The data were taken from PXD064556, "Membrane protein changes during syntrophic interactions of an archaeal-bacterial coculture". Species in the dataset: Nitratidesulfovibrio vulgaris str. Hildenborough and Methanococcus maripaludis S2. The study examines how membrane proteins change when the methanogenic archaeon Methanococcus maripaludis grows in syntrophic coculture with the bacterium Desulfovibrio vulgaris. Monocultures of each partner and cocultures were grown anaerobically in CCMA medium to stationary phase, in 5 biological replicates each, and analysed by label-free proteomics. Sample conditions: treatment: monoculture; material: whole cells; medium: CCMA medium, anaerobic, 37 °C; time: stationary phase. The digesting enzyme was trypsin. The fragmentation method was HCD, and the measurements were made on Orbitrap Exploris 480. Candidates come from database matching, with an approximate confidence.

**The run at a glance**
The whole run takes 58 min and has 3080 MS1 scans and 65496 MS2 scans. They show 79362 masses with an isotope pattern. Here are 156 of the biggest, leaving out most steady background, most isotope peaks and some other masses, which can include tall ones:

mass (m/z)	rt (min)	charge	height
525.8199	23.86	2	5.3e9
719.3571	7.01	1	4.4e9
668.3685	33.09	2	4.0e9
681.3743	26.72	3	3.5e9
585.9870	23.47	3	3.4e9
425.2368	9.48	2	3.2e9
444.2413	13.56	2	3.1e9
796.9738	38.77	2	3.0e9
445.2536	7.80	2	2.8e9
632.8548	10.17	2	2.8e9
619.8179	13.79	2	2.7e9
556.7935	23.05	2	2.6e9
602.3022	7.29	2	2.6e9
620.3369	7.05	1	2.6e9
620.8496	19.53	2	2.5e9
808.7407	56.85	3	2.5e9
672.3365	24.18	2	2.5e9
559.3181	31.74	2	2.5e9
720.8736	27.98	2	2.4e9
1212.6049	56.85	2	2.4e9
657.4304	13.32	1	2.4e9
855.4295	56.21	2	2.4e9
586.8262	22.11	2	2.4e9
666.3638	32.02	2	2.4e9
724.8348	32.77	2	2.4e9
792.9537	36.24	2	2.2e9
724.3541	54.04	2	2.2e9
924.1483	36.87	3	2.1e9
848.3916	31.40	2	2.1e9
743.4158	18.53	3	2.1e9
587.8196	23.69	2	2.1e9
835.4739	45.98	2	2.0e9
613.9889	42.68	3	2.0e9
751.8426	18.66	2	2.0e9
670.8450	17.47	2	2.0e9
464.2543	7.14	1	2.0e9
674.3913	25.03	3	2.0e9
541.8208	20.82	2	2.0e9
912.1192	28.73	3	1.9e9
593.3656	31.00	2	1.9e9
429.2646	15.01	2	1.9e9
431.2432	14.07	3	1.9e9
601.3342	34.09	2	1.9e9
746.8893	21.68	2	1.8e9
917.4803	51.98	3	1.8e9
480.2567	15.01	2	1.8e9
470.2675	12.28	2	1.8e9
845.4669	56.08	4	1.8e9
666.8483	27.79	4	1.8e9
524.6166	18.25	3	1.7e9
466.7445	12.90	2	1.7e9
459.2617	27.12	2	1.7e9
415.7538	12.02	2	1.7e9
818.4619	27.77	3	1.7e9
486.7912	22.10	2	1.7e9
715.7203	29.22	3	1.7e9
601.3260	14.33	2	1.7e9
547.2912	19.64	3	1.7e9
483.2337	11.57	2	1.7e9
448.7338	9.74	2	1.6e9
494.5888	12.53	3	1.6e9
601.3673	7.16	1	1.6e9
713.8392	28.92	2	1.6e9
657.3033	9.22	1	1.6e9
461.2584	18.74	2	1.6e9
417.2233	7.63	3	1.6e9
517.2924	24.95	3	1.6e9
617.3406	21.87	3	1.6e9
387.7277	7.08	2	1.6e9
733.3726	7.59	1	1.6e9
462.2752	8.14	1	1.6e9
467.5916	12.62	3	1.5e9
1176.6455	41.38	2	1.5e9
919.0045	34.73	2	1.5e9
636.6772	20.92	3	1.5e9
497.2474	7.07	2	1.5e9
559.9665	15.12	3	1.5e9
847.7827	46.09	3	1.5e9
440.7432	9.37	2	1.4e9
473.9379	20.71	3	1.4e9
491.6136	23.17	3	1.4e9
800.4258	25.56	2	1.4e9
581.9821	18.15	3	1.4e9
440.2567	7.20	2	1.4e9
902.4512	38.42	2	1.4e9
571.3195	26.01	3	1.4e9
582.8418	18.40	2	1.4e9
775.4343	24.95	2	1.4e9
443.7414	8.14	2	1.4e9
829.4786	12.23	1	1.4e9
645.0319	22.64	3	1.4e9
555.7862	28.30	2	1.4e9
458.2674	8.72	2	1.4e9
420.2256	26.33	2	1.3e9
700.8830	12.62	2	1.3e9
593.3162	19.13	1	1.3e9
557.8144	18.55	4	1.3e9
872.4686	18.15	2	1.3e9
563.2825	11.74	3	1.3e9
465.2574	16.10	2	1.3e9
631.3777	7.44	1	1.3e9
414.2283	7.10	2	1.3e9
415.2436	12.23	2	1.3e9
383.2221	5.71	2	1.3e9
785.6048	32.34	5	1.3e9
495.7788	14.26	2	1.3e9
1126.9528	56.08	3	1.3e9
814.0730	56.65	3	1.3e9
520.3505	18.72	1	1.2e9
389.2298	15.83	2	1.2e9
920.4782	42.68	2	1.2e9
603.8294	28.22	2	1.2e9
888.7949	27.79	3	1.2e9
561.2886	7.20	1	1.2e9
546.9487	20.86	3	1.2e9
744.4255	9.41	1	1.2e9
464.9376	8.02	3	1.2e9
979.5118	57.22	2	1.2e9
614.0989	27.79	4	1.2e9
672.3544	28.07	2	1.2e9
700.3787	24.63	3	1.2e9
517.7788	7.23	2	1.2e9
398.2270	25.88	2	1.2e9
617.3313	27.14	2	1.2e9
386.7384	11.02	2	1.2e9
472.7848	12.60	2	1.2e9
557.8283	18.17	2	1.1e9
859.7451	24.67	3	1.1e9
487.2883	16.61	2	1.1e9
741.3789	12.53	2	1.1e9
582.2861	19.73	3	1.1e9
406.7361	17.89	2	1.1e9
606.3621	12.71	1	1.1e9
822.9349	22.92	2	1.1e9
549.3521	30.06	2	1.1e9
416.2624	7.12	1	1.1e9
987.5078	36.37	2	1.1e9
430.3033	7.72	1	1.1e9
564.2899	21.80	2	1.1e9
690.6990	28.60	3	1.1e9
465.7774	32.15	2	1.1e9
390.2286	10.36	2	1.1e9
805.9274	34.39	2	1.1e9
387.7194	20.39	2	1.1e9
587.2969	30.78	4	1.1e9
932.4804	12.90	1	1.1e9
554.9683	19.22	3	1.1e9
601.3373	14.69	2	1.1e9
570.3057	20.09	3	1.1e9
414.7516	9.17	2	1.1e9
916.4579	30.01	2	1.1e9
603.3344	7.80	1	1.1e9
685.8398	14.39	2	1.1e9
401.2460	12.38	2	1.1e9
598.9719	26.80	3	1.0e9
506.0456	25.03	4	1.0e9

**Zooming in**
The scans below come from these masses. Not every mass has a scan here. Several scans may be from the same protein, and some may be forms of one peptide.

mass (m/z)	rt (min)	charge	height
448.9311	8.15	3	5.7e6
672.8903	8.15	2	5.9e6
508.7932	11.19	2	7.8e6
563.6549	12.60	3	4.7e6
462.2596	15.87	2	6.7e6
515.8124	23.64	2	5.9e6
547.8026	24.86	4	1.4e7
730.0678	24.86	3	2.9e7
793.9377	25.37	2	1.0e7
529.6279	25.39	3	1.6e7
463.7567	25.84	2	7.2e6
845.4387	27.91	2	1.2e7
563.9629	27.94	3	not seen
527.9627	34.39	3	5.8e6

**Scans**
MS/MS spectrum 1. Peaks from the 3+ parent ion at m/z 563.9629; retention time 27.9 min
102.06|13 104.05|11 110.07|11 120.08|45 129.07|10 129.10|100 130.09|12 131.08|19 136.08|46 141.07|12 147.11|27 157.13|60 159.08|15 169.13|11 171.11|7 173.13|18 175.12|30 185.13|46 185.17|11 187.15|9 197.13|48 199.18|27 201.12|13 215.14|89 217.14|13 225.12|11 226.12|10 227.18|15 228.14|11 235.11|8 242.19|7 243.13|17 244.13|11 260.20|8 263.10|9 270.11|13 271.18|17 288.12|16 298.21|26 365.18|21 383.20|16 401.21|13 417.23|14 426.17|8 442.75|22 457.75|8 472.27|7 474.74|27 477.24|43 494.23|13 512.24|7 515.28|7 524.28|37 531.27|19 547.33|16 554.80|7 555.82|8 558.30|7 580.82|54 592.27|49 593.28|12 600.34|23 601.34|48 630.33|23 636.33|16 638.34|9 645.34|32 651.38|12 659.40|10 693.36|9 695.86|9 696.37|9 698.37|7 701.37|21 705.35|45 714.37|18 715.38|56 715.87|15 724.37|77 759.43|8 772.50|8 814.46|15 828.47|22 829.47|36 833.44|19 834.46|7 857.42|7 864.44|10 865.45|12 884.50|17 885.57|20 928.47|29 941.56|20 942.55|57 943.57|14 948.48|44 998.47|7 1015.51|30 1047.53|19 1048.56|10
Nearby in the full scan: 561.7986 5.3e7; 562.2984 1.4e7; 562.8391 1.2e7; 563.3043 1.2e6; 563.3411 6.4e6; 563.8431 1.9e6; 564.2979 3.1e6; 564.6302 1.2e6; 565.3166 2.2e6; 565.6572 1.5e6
Ion assignments: a1 = 102.06, y1 = 175.12, a2 = 215.14, b2-H2O = 225.12, b2 = 243.13, y5-NH3^2 = 288.12, b4-H2O = 383.20, b4 = 401.21, y7^2 = 417.23, y8^2 = 474.74, y4 = 477.24, b5-H2O = 512.24, y9-H2O^2 = 515.28, y9^2 = 524.28, y10^2 = 580.82, y5 = 592.27, y11-H2O^2 = 636.33, y11^2 = 645.34, y12^2 = 695.86, y6 = 705.35, y13-NH3^2 = 715.87, y13^2 = 724.37, y7 = 833.44, b8 = 857.42, y8 = 948.48, y9 = 1047.53
First choice: EIGTELVDKLDSTNR
Match confidence: 99%
Source protein: DNA topoisomerase 1 (topA, Q6LYN4)

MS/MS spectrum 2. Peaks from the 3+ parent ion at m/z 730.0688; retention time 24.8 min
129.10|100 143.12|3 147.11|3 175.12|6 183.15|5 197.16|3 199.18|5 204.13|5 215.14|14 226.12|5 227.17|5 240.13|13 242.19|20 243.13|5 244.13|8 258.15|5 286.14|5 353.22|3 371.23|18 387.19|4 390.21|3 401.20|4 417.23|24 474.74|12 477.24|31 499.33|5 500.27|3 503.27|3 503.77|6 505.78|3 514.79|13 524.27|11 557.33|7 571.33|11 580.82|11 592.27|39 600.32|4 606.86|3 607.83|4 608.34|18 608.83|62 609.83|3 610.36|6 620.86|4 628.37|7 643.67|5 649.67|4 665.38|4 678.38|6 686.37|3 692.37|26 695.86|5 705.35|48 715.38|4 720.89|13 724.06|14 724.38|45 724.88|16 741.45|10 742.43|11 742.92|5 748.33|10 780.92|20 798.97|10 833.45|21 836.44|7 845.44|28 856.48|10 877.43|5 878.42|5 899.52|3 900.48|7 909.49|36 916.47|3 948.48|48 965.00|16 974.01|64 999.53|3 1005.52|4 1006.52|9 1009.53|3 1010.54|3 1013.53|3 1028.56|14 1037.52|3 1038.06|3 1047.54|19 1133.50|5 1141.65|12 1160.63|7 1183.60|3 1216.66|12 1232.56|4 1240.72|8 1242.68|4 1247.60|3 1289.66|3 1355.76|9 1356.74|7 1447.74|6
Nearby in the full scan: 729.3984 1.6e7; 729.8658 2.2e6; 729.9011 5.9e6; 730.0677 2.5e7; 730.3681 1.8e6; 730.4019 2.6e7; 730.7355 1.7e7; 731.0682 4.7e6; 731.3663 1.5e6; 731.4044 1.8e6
Compared with scan 1, this peptide measures about 498.32 Da heavier. Recurring here: that scan's y7^2, y8, y8^2, y9, y9^2, y10^2, y12^2 and y13^2. Moved by the same mass: scan 1's b2 to 741.45 (b6 here), b4 to 899.52 (b8 here), b8 to 1355.76 (b12 here).
Ion assignments: y1 = 175.12, internal-EI-CO = 215.14, internal-KE-H2O = 240.13, b2 = 242.19, internal-EI = 243.13, internal-DK = 244.13, internal-KE = 258.15, b3-H2O = 353.22, b3 = 371.23, internal-EKE = 387.19, y3 = 390.21, internal-EIGT = 401.20, y7^2 = 417.23, y8^2 = 474.74, y4 = 477.24, b4 = 499.33, internal-EKEI = 500.27, b9-H2O^2 = 505.78, b9^2 = 514.79, y9^2 = 524.27, b10^2 = 571.33, y10^2 = 580.82, y5 = 592.27, b5-H2O = 610.36, b11^2 = 620.86, b5 = 628.37, y17^3 = 649.67, b12^2 = 678.38, y18^3 = 692.37, y12^2 = 695.86, y6 = 705.35, precursor-H2O^3 = 724.06, y13^2 = 724.38, b6 = 741.45, b13^2 = 742.43, y14^2 = 780.92, b14^2 = 798.97, y7 = 833.45, y15-H2O^2 = 836.44, y15^2 = 845.44, b15^2 = 856.48, b8 = 899.52, y16-H2O^2 = 900.48, y16^2 = 909.49, y8 = 948.48, y17-H2O^2 = 965.00, y17^2 = 974.01, b9-H2O = 1010.54, b9 = 1028.56, y18^2 = 1038.06, y9 = 1047.54, b10 = 1141.65, y10 = 1160.63, b11 = 1240.72, y11 = 1289.66, b12 = 1355.76, y13 = 1447.74
First choice: LKEKEIGTELVDKLDSTNR
Match confidence: 99%
Source protein: DNA topoisomerase 1 (topA, Q6LYN4)

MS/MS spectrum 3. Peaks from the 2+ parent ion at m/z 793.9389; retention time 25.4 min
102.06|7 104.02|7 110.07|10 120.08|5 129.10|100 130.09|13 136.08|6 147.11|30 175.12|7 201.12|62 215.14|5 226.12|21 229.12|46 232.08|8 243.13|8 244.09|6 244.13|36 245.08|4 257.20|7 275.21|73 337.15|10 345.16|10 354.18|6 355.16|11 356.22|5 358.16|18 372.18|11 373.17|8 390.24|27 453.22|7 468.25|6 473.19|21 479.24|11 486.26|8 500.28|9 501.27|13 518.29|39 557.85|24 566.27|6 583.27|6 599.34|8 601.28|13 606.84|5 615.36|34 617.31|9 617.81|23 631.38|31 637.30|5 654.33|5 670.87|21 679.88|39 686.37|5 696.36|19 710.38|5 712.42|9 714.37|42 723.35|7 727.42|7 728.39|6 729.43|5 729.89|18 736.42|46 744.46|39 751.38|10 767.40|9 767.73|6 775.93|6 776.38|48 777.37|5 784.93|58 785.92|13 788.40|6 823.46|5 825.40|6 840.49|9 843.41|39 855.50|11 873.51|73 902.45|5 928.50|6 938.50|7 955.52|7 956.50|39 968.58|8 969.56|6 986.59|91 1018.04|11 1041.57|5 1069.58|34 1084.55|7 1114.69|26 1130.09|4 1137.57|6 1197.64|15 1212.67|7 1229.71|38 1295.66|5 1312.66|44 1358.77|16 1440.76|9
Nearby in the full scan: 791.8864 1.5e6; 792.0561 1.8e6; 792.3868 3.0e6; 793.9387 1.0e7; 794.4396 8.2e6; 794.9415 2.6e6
Ion assignments: imm E = 102.06, y1-H2O = 129.10, y1-NH3 = 130.09, y1 = 147.11, a2 = 201.12, internal-LE-CO = 215.14, b2 = 229.12, internal-LE = 243.13, internal-QD = 244.09, internal-DK = 244.13, internal-ED = 245.08, y2-H2O = 257.20, y2 = 275.21, internal-EDK-H2O = 355.16, internal-LEL = 356.22, b3 = 358.16, internal-EDK = 373.17, y3 = 390.24, b4 = 473.19, internal-LEDK = 486.26, y4-H2O = 500.28, y4-NH3 = 501.27, y4 = 518.29, y9^2 = 557.85, b5-H2O = 583.27, b5 = 601.28, y10-NH3^2 = 606.84, y10^2 = 615.36, y5 = 631.38, y11-H2O^2 = 670.87, y11^2 = 679.88, a6 = 686.37, b6-H2O = 696.36, b6 = 714.37, y12-H2O^2 = 727.42, y12^2 = 736.42, y6 = 744.46, precursor-H2O^2 = 784.93, b7-H2O = 825.40, b7 = 843.41, y7-H2O = 855.50, y7 = 873.51, a8 = 928.50, b8 = 956.50, y8-H2O = 968.58, y8-NH3 = 969.56, y8 = 986.59, b9 = 1069.58, y9 = 1114.69, b10 = 1197.64, y10 = 1229.71, b11 = 1312.66, y11 = 1358.77, b12 = 1440.76
First choice: DLEDKLELIQDKK
Match confidence: 99%
Source protein: DNA topoisomerase 1 (topA, Q6LYN4)

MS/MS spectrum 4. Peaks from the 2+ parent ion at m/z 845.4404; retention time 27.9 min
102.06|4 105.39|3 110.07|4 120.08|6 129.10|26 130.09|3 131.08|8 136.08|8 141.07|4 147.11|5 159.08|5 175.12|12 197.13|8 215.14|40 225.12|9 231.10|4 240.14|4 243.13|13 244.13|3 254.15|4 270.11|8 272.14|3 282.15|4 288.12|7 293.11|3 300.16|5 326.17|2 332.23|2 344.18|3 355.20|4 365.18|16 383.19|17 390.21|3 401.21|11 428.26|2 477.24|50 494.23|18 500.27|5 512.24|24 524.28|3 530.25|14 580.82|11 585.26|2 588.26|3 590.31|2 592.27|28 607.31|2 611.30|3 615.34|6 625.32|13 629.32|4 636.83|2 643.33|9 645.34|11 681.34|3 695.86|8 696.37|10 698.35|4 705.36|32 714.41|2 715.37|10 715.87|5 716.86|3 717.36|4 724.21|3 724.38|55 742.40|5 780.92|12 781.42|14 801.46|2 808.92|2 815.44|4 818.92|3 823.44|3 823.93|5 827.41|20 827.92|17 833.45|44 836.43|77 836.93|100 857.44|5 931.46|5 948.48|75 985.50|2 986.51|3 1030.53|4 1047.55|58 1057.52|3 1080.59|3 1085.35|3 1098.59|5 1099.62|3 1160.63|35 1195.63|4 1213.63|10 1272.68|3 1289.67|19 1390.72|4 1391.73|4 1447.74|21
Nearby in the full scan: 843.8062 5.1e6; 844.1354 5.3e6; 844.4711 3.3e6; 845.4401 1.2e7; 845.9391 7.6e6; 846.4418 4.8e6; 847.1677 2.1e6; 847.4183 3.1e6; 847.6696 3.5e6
Same neutral mass as scan 1, in a different charge state and at about the same time. Shared peaks include scan 1's y7, y8, y9, y9^2, y10^2, y11^2, y12^2 and y13^2.
Ion assignments: a1 = 102.06, internal-GT-CO = 131.08, internal-GT-H2O = 141.07, internal-GT = 159.08, y1 = 175.12, a2 = 215.14, b2-H2O = 225.12, internal-TE = 231.10, b2 = 243.13, internal-GTE-H2O = 270.11, y2-NH3 = 272.14, b3-H2O = 282.15, internal-GTE = 288.12, b3 = 300.16, internal-TEL-H2O = 326.17, internal-TEL = 344.18, b4-H2O = 383.19, y3 = 390.21, b4 = 401.21, y4 = 477.24, b5-H2O = 512.24, y9^2 = 524.28, b5 = 530.25, y10^2 = 580.82, y5 = 592.27, a6 = 615.34, b6-H2O = 625.32, y11-NH3^2 = 636.83, b6 = 643.33, y11^2 = 645.34, y12^2 = 695.86, y12^2 M+1 = 696.37, y6 = 705.36, a7 = 714.41, y13-H2O^2 = 715.37, y13-NH3^2 = 715.87, y13^2 = 724.38, b7 = 742.40, y14^2 = 780.92, y14^2 M+1 = 781.42, y7-H2O = 815.44, y7 = 833.45, precursor-H2O^2 = 836.43, precursor-NH3^2 = 836.93, y8-NH3 = 931.46, y8 = 948.48, y9-NH3 = 1030.53, y9 = 1047.55, b10-H2O = 1080.59, y10 = 1160.63, b11-H2O = 1195.63, b11 = 1213.63, y11 = 1289.67, y12 = 1390.72, y12 M+1 = 1391.73, y13 = 1447.74
First choice: EIGTELVDKLDSTNR
Match confidence: 99%
Source protein: DNA topoisomerase 1 (topA, Q6LYN4)

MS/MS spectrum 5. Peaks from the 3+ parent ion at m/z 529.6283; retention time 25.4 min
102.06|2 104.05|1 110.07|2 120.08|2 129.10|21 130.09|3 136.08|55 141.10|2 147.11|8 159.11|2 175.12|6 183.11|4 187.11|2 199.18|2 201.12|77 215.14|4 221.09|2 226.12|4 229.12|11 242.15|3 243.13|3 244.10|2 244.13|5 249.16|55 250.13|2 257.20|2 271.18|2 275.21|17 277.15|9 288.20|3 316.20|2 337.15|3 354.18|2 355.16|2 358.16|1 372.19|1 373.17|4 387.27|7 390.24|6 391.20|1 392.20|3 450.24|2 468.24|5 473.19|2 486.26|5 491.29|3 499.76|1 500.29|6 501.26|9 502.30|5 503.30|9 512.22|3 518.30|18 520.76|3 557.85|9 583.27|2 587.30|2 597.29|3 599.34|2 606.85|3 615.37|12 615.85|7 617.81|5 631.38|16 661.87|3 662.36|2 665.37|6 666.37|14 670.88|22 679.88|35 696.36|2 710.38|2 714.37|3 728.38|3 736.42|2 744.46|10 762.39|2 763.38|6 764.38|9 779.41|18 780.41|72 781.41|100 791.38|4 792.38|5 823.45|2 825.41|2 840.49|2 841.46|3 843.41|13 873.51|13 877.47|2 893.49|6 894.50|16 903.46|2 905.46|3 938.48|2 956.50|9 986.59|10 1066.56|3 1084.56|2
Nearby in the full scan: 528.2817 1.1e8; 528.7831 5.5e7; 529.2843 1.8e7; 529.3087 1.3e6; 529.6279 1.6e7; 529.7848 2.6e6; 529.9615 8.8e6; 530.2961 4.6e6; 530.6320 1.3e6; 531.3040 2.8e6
Same neutral mass as scan 3, in a different charge state and at about the same time. Shared peaks include scan 3's y4, y5, y6, y7, y8, y9^2, y11^2 and y12^2.
Ion assignments: imm E = 102.06, y1-H2O = 129.10, y1-NH3 = 130.09, y1 = 147.11, y3-NH3^2 = 187.11, a2 = 201.12, b2 = 229.12, y2-H2O = 257.20, y2 = 275.21, y5^2 = 316.20, internal-EDK-H2O = 355.16, b3 = 358.16, internal-QDK = 372.19, internal-EDK = 373.17, y3 = 390.24, b4 = 473.19, y12^3 = 491.29, y4-H2O = 500.29, y4-NH3 = 501.26, y4 = 518.30, y9^2 = 557.85, b5-H2O = 583.27, y10-NH3^2 = 606.85, y5 = 631.38, y11-H2O^2 = 670.88, y11^2 = 679.88, b6-H2O = 696.36, b6 = 714.37, y12^2 = 736.42, y6 = 744.46, b7-H2O = 825.41, b7 = 843.41, y7 = 873.51, b8-H2O = 938.48, b8 = 956.50, y8 = 986.59
First choice: DLEDKLELIQDKK
Match confidence: 99%
Source protein: DNA topoisomerase 1 (topA, Q6LYN4)
Probably mixed in: YINYDVIR/2 at m/z 528.28, with y1 = 175.12, b2 = 277.15, y2 = 288.20, y3 = 387.27, b3 = 391.20, y4 = 502.30, y5 = 665.37, y6 = 779.41

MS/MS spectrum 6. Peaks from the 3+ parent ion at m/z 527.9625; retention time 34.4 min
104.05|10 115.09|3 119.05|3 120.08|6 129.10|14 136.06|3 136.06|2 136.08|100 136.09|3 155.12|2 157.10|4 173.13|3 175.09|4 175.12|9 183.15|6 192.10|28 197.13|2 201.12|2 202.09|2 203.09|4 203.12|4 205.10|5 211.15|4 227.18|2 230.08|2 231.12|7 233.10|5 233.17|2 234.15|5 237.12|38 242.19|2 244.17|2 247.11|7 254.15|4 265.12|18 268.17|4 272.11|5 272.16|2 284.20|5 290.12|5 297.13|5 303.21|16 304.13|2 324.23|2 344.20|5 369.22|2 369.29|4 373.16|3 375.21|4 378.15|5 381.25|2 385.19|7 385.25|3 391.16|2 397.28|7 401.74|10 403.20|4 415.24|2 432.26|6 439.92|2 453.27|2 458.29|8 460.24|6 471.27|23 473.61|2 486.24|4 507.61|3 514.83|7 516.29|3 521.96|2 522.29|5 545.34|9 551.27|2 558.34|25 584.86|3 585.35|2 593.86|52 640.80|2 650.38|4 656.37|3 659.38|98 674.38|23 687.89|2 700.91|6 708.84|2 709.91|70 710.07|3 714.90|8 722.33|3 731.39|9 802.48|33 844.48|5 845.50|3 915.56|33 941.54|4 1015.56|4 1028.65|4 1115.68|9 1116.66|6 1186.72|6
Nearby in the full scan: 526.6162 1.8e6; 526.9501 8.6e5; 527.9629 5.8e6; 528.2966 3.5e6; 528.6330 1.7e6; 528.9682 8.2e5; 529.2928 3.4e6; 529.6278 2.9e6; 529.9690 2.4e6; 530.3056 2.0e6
Ion assignments: imm M = 104.05, imm Y = 136.08, internal-SI-CO = 173.13, internal-MA-CO = 175.09, y1 = 175.12, internal-SI = 201.12, internal-MA = 203.09, internal-TM-CO = 205.10, internal-II = 227.18, internal-TM = 233.10, a2 = 237.12, internal-IK = 242.19, b2-H2O = 247.11, internal-ASI-H2O = 254.15, b2 = 265.12, internal-MAS-H2O = 272.11, internal-ASI = 272.16, internal-MAS = 290.12, y2 = 303.21, internal-TMA = 304.13, b3-H2O = 378.15, internal-ASII = 385.25, internal-TMAS = 391.16, y6^2 = 401.74, internal-MASI = 403.20, y3 = 432.26, y11^3 = 439.92, y7^2 = 458.29, y12^3 = 473.61, y8^2 = 514.83, precursor-H2O^3 = 521.96, precursor-NH3^3 = 522.29, y4 = 545.34, y9^2 = 558.34, y10-H2O^2 = 584.86, y10-NH3^2 = 585.35, y10^2 = 593.86, y11-H2O^2 = 650.38, y5-H2O = 656.37, y11^2 = 659.38, y5 = 674.38, y12-H2O^2 = 700.91, y12^2 = 709.91, y6 = 802.48, y7 = 915.56, y8 = 1028.65, y9 = 1115.68, y10 = 1186.72
First choice: YTMASIIKELEKR
Match confidence: 99%
Source protein: DNA topoisomerase 1 (topA, Q6LYN4)

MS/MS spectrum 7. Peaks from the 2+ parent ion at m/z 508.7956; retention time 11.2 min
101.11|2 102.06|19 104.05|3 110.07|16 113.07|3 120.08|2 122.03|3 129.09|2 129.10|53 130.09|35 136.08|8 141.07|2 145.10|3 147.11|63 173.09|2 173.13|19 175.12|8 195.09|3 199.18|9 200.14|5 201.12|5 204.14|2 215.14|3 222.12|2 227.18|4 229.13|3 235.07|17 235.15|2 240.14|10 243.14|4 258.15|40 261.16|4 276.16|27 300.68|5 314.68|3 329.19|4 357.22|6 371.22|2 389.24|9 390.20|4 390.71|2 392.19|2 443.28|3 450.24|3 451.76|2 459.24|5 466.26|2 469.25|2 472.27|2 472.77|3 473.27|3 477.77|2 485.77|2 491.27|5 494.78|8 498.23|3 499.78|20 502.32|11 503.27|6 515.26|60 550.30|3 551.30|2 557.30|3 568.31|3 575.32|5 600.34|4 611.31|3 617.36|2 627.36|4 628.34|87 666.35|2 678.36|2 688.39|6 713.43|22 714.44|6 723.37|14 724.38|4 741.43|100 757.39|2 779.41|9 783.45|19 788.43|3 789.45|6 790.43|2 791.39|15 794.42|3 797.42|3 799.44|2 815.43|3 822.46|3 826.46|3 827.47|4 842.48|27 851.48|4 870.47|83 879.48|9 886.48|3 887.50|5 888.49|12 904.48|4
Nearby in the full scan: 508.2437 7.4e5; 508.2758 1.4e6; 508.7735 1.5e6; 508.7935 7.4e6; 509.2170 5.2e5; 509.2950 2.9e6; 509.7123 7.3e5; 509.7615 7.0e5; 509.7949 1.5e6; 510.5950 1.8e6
Ion assignments: imm K = 101.11, imm E = 102.06, y1-H2O = 129.10, y1-NH3 = 130.09, a2 = 145.10, y1 = 147.11, b2 = 173.09, internal-IL-CO = 199.18, internal-LE-CO = 215.14, internal-IL = 227.18, internal-LE = 243.14, y2-H2O = 258.15, y2 = 276.16, b6^2 = 314.68, b3 = 329.19, b7^2 = 371.22, y3 = 389.24, b5-NH3 = 498.23, precursor-H2O^2 = 499.78, y4 = 502.32, b5 = 515.26, a6 = 600.34, b6-NH3 = 611.31, y5 = 617.36, b6 = 628.34, y6 = 688.39, a7 = 713.43, b7 = 741.43, y7-NH3 = 827.47, a8 = 842.48, b8 = 870.47
First choice: ATRADILEK
Match confidence: 99%
Source protein: DNA topoisomerase 1 (topA, Q6LYN4)

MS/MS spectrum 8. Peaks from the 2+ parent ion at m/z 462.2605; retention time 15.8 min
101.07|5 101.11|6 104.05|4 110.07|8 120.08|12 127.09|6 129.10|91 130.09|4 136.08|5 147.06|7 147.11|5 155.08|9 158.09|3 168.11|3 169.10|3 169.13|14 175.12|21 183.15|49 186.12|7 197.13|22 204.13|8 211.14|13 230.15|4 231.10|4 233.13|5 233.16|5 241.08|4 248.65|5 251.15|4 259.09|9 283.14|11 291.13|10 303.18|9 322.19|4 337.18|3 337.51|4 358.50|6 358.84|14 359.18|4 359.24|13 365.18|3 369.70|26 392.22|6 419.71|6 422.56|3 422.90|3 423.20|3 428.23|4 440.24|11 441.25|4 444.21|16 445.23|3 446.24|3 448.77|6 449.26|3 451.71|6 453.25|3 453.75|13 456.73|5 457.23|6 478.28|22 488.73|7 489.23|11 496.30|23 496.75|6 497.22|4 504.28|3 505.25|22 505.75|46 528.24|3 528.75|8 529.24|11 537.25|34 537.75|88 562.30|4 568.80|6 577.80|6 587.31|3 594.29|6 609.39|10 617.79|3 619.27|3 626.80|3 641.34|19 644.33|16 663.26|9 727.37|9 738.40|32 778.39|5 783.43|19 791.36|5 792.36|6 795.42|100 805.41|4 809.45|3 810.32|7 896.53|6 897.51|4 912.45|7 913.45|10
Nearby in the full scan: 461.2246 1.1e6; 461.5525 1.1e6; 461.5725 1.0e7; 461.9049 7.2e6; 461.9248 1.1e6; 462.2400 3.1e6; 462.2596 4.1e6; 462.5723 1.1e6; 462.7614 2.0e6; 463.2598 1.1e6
Ion assignments: a1 = 101.11, imm F = 120.08, imm Y = 136.08, y1-NH3 = 158.09, b2-H2O = 168.11, b2-NH3 = 169.10, y1 = 175.12, b2 = 186.12, y2 = 322.19, y6^2 = 369.70, b4-H2O = 428.23, b4 = 446.24, precursor-H2O^2 = 453.25, precursor-NH3^2 = 453.75, y4 = 478.28, y5 = 641.34, y6 = 738.40, y7-NH3 = 778.39, y7 = 795.42
First choice: KGPYGVFR
Match confidence: 99%
Source protein: DNA topoisomerase 1 (topA, Q6LYN4)

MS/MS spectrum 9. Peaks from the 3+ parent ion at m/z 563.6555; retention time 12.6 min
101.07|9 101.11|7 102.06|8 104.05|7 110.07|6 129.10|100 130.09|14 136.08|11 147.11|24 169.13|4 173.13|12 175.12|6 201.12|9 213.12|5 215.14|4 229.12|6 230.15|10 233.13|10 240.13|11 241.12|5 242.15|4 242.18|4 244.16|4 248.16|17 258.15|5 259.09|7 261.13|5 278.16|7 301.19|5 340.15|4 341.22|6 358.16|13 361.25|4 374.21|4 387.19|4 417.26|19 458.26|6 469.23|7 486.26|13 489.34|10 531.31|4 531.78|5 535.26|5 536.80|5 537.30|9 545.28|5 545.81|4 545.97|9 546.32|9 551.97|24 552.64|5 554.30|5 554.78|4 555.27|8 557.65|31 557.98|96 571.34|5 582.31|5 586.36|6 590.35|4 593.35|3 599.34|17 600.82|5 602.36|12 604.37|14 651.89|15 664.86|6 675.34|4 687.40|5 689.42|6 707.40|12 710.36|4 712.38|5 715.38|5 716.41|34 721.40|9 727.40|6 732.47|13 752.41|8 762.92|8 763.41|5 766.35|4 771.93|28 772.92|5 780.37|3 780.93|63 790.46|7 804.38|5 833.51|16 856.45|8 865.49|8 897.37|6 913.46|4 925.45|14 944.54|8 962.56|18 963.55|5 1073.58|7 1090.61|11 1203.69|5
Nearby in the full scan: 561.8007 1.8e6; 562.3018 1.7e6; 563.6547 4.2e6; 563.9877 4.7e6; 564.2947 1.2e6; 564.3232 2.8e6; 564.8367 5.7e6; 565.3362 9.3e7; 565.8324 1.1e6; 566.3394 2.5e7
Ion assignments: imm Q = 101.07, a1 = 101.11, imm E = 102.06, y1-H2O = 129.10, y1-NH3 = 130.09, y1 = 147.11, internal-EV-CO = 201.12, internal-LT = 215.14, internal-EV = 229.12, a2 = 230.15, b2-H2O = 240.13, b2-NH3 = 241.12, internal-IQ = 242.15, internal-KL = 242.18, y2 = 248.16, b2 = 258.15, internal-EE = 259.09, internal-EEV-H2O = 340.15, internal-VIQ = 341.22, internal-EEV = 358.16, y3 = 361.25, b3 = 387.19, y7^2 = 417.26, a4 = 458.26, b4-NH3 = 469.23, b4 = 486.26, y4 = 489.34, y9-H2O^2 = 536.80, y9-NH3^2 = 537.30, y9^2 = 545.81, precursor-H2O^3 = 557.65, precursor-NH3^3 = 557.98, b5-NH3 = 582.31, y5-H2O = 586.36, y10-H2O^2 = 593.35, b5 = 599.34, b10^2 = 600.82, y10^2 = 602.36, y5 = 604.37, y11^2 = 651.89, b11^2 = 664.86, y12-H2O^2 = 707.40, b6-NH3 = 710.36, b12-H2O^2 = 712.38, y12^2 = 716.41, b12^2 = 721.40, b6 = 727.40, y6 = 732.47, b13-H2O^2 = 762.92, b13-NH3^2 = 763.41, b13^2 = 771.93, y13^2 = 780.93, y7 = 833.51, b7 = 856.45, y8-H2O = 944.54, y8 = 962.56, y9-NH3 = 1073.58, y9 = 1090.61, y10 = 1203.69
First choice: KEEVIQETKDKLTK
Match confidence: 99%
Source protein: DNA topoisomerase 1 (topA, Q6LYN4)

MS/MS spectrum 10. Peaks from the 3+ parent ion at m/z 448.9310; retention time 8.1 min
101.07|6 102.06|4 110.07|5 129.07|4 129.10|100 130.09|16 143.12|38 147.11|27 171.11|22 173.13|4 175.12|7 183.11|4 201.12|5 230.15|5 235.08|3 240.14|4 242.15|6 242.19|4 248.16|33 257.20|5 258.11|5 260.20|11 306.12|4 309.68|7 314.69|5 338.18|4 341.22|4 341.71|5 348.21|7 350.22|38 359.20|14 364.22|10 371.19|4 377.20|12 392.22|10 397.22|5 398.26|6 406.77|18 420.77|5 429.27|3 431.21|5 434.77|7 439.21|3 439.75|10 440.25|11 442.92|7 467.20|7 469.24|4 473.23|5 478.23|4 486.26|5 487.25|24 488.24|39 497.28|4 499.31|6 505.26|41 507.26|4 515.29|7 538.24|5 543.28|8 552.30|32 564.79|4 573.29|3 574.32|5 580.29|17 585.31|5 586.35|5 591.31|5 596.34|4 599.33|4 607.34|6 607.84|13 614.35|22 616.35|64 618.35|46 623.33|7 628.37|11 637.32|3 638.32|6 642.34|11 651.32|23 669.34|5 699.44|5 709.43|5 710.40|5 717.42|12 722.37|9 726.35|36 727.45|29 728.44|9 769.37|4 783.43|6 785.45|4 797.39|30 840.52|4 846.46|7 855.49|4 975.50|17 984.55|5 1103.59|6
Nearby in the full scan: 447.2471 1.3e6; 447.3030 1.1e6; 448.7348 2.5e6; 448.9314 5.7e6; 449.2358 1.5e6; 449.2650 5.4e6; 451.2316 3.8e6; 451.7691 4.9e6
Ion assignments: imm Q = 101.07, imm E = 102.06, y1-H2O = 129.10, y1-NH3 = 130.09, y1 = 147.11, y2-H2O = 230.15, internal-IQ = 242.15, b2 = 242.19, y2 = 248.16, internal-KK = 257.20, internal-QE = 258.11, y5^2 = 309.68, b5^2 = 314.69, internal-VIQ = 341.22, y3-H2O = 359.20, b6^2 = 364.22, y3 = 377.20, b7^2 = 420.77, precursor-H2O^3 = 442.92, internal-KEEV = 486.26, y4-H2O = 487.25, y4-NH3 = 488.24, y4 = 505.26, internal-KKEE = 515.29, y9^2 = 552.30, y10-H2O^2 = 607.34, y10-NH3^2 = 607.84, y10^2 = 616.35, y5 = 618.35, b5 = 628.37, b6-H2O = 709.43, b6-NH3 = 710.40, y6 = 717.42, b7 = 840.52, y7 = 846.46, y8 = 975.50, y9 = 1103.59
First choice: IKKEEVIQETK
Match confidence: 99%
Source protein: DNA topoisomerase 1 (topA, Q6LYN4)

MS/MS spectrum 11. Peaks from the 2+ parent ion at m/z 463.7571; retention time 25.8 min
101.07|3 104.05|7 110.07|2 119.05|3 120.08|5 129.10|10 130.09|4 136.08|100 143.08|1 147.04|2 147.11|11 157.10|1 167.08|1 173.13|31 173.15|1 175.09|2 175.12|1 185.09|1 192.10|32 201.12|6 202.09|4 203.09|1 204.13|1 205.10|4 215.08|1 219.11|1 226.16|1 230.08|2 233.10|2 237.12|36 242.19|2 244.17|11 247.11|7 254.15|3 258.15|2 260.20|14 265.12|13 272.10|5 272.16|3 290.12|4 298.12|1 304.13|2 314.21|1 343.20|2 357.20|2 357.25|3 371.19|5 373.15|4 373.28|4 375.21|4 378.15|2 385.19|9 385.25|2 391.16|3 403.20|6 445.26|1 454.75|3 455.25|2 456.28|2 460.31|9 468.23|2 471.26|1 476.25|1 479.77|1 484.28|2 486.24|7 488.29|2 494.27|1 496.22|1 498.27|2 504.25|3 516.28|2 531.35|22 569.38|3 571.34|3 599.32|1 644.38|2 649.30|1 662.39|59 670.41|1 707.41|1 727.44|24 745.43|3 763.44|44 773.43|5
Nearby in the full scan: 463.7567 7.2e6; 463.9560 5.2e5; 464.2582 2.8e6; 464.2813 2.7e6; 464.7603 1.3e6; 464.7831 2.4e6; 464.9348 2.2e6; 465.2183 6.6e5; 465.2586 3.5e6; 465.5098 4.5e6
Compared with scan 6, the neutral mass is about 655.37 Da lighter. The peaks in common include scan 6's b2. Moved by the same mass: that scan's y6 to 147.11 (y1 here), y7 to 260.20 (y2 here), y8 to 373.28 (y3 here), y9 to 460.31 (y4 here), y10 to 531.35 (y5 here).
Ion assignments: imm M = 104.05, y1-H2O = 129.10, y1-NH3 = 130.09, imm Y = 136.08, y1 = 147.11, internal-MA = 203.09, internal-TM-CO = 205.10, internal-TM-H2O = 215.08, internal-TM = 233.10, a2 = 237.12, y2-H2O = 242.19, b2-H2O = 247.11, internal-ASI-H2O = 254.15, y2 = 260.20, b2 = 265.12, internal-ASI = 272.16, internal-MAS = 290.12, internal-TMA = 304.13, internal-SII = 314.21, y3 = 373.28, b3-H2O = 378.15, internal-ASII = 385.25, internal-TMAS = 391.16, internal-MASI = 403.20, precursor-H2O^2 = 454.75, y4 = 460.31, y5 = 531.35, y6-H2O = 644.38, b6-H2O = 649.30, y6 = 662.39, y7-H2O = 745.43, y7 = 763.44
First choice: YTMASIIK
Match confidence: 99%
Source protein: DNA topoisomerase 1 (topA, Q6LYN4)
Probably mixed in: SLGVDVLPK/2 at m/z 464.28, with b2 = 201.12, y2 = 244.17, b3 = 258.15, y3 = 357.25, y5 = 571.34, y7 = 727.44

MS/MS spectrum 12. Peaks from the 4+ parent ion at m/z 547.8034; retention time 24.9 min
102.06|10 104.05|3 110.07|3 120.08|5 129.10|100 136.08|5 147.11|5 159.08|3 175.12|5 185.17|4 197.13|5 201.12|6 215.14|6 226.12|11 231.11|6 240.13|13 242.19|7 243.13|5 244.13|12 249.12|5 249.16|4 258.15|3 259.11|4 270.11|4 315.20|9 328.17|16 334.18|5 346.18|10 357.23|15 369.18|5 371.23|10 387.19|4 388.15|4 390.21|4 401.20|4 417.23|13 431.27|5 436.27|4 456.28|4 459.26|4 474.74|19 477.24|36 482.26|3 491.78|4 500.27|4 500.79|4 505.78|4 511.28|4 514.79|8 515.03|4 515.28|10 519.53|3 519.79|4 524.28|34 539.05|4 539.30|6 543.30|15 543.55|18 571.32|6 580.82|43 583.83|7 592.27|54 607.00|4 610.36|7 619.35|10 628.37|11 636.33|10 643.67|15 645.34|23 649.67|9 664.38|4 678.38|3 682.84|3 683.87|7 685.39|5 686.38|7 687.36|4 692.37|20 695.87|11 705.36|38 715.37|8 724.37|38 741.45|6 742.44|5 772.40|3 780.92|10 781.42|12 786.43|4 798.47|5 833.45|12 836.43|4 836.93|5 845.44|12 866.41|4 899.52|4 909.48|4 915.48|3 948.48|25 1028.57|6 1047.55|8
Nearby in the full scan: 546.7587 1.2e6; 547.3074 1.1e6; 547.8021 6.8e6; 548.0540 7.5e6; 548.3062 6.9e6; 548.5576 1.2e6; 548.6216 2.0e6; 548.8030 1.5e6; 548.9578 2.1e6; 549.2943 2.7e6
Same neutral mass as scan 2, at another charge and at about the same time. Shared peaks include scan 2's y10^2, y12^2, y13^2, y14^2, y15^2, y16^2, y17^3 and y18^3.
Ion assignments: imm E = 102.06, internal-GT = 159.08, y1 = 175.12, internal-EI-CO = 215.14, internal-KE-H2O = 240.13, b2 = 242.19, internal-EI = 243.13, internal-DK = 244.13, internal-KE = 258.15, internal-EKE-H2O = 369.18, b3 = 371.23, internal-EKE = 387.19, y3 = 390.21, internal-EIGT = 401.20, y7^2 = 417.23, internal-LVDK = 456.28, y8^2 = 474.74, y4 = 477.24, internal-EKEI = 500.27, b9-H2O^2 = 505.78, b9^2 = 514.79, y18^4 = 519.53, y18^4 M+1 = 519.79, y9^2 = 524.28, precursor-H2O^4 = 543.30, precursor-NH3^4 = 543.55, y10^2 = 580.82, y5 = 592.27, b5-H2O = 610.36, b5 = 628.37, y11-H2O^2 = 636.33, y11^2 = 645.34, y17^3 = 649.67, b12^2 = 678.38, y12-NH3^2 = 687.36, y18^3 = 692.37, y12^2 = 695.87, y6 = 705.36, y13-H2O^2 = 715.37, y13^2 = 724.37, b6 = 741.45, y14-NH3^2 = 772.40, y14^2 = 780.92, y14^2 M+1 = 781.42, b7 = 798.47, y7 = 833.45, y15-H2O^2 = 836.43, y15-NH3^2 = 836.93, y15^2 = 845.44, b8 = 899.52, y16^2 = 909.48, y8 = 948.48, b9 = 1028.57, y9 = 1047.55
First choice: LKEKEIGTELVDKLDSTNR
Match confidence: 99%
Source protein: DNA topoisomerase 1 (topA, Q6LYN4)

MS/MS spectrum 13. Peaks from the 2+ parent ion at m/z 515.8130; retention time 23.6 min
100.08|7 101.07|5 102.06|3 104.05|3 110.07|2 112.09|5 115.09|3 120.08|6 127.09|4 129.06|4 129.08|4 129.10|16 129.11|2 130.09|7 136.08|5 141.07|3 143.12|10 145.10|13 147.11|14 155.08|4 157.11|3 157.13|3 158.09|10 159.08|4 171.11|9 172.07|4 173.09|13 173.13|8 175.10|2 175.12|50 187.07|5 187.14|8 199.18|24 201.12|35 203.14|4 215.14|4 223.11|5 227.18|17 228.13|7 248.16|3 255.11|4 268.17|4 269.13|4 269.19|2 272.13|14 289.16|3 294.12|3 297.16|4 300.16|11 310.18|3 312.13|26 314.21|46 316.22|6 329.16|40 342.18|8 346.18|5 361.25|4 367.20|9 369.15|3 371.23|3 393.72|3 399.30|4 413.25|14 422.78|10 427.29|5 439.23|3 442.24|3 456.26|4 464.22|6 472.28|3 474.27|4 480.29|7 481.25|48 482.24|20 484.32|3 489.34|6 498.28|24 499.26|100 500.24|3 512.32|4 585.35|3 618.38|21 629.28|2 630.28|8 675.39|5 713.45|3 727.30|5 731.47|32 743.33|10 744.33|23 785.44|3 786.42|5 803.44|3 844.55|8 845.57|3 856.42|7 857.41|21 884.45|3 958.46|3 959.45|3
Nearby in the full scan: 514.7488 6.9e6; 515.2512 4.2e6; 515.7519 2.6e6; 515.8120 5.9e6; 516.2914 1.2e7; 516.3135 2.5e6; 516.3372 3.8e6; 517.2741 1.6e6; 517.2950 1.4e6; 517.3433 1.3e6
Ion assignments: imm E = 102.06, y1-H2O = 129.10, y1-NH3 = 130.09, y1 = 147.11, a2 = 159.08, b2 = 187.07, y2 = 248.16, b3 = 300.16, y3 = 361.25, y7^2 = 422.78, y8^2 = 480.29, y4 = 489.34, y5 = 618.38, y6-H2O = 713.45, y6 = 731.47, y7 = 844.55
First choice: ADILEKLTK
Match confidence: 90%
Source protein: DNA topoisomerase 1 (topA, Q6LYN4)

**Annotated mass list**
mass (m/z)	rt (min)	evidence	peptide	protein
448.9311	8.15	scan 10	IKKEEVIQETK	topA
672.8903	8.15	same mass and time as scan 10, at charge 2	IKKEEVIQETK	topA
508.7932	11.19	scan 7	ATRADILEK	topA
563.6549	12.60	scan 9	KEEVIQETKDKLTK	topA
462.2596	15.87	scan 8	KGPYGVFR	topA
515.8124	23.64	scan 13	ADILEKLTK	topA
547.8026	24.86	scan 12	LKEKEIGTELVDKLDSTNR	topA
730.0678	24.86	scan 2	LKEKEIGTELVDKLDSTNR	topA
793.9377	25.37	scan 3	DLEDKLELIQDKK	topA
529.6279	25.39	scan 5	DLEDKLELIQDKK	topA
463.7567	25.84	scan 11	YTMASIIK	topA
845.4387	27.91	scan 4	EIGTELVDKLDSTNR	topA
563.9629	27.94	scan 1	EIGTELVDKLDSTNR	topA
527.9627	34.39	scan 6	YTMASIIKELEKR	topA

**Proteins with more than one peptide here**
- Scans 1, 2, 3, 4, 5, 6, 7, 8, 9, 10, 11, 12 and 13: 10 peptides of DNA topoisomerase 1 (topA, Q6LYN4). These scans cover residues 468-480, 486-497, 535-563, 570-588 and 695-702 of its 823 residues.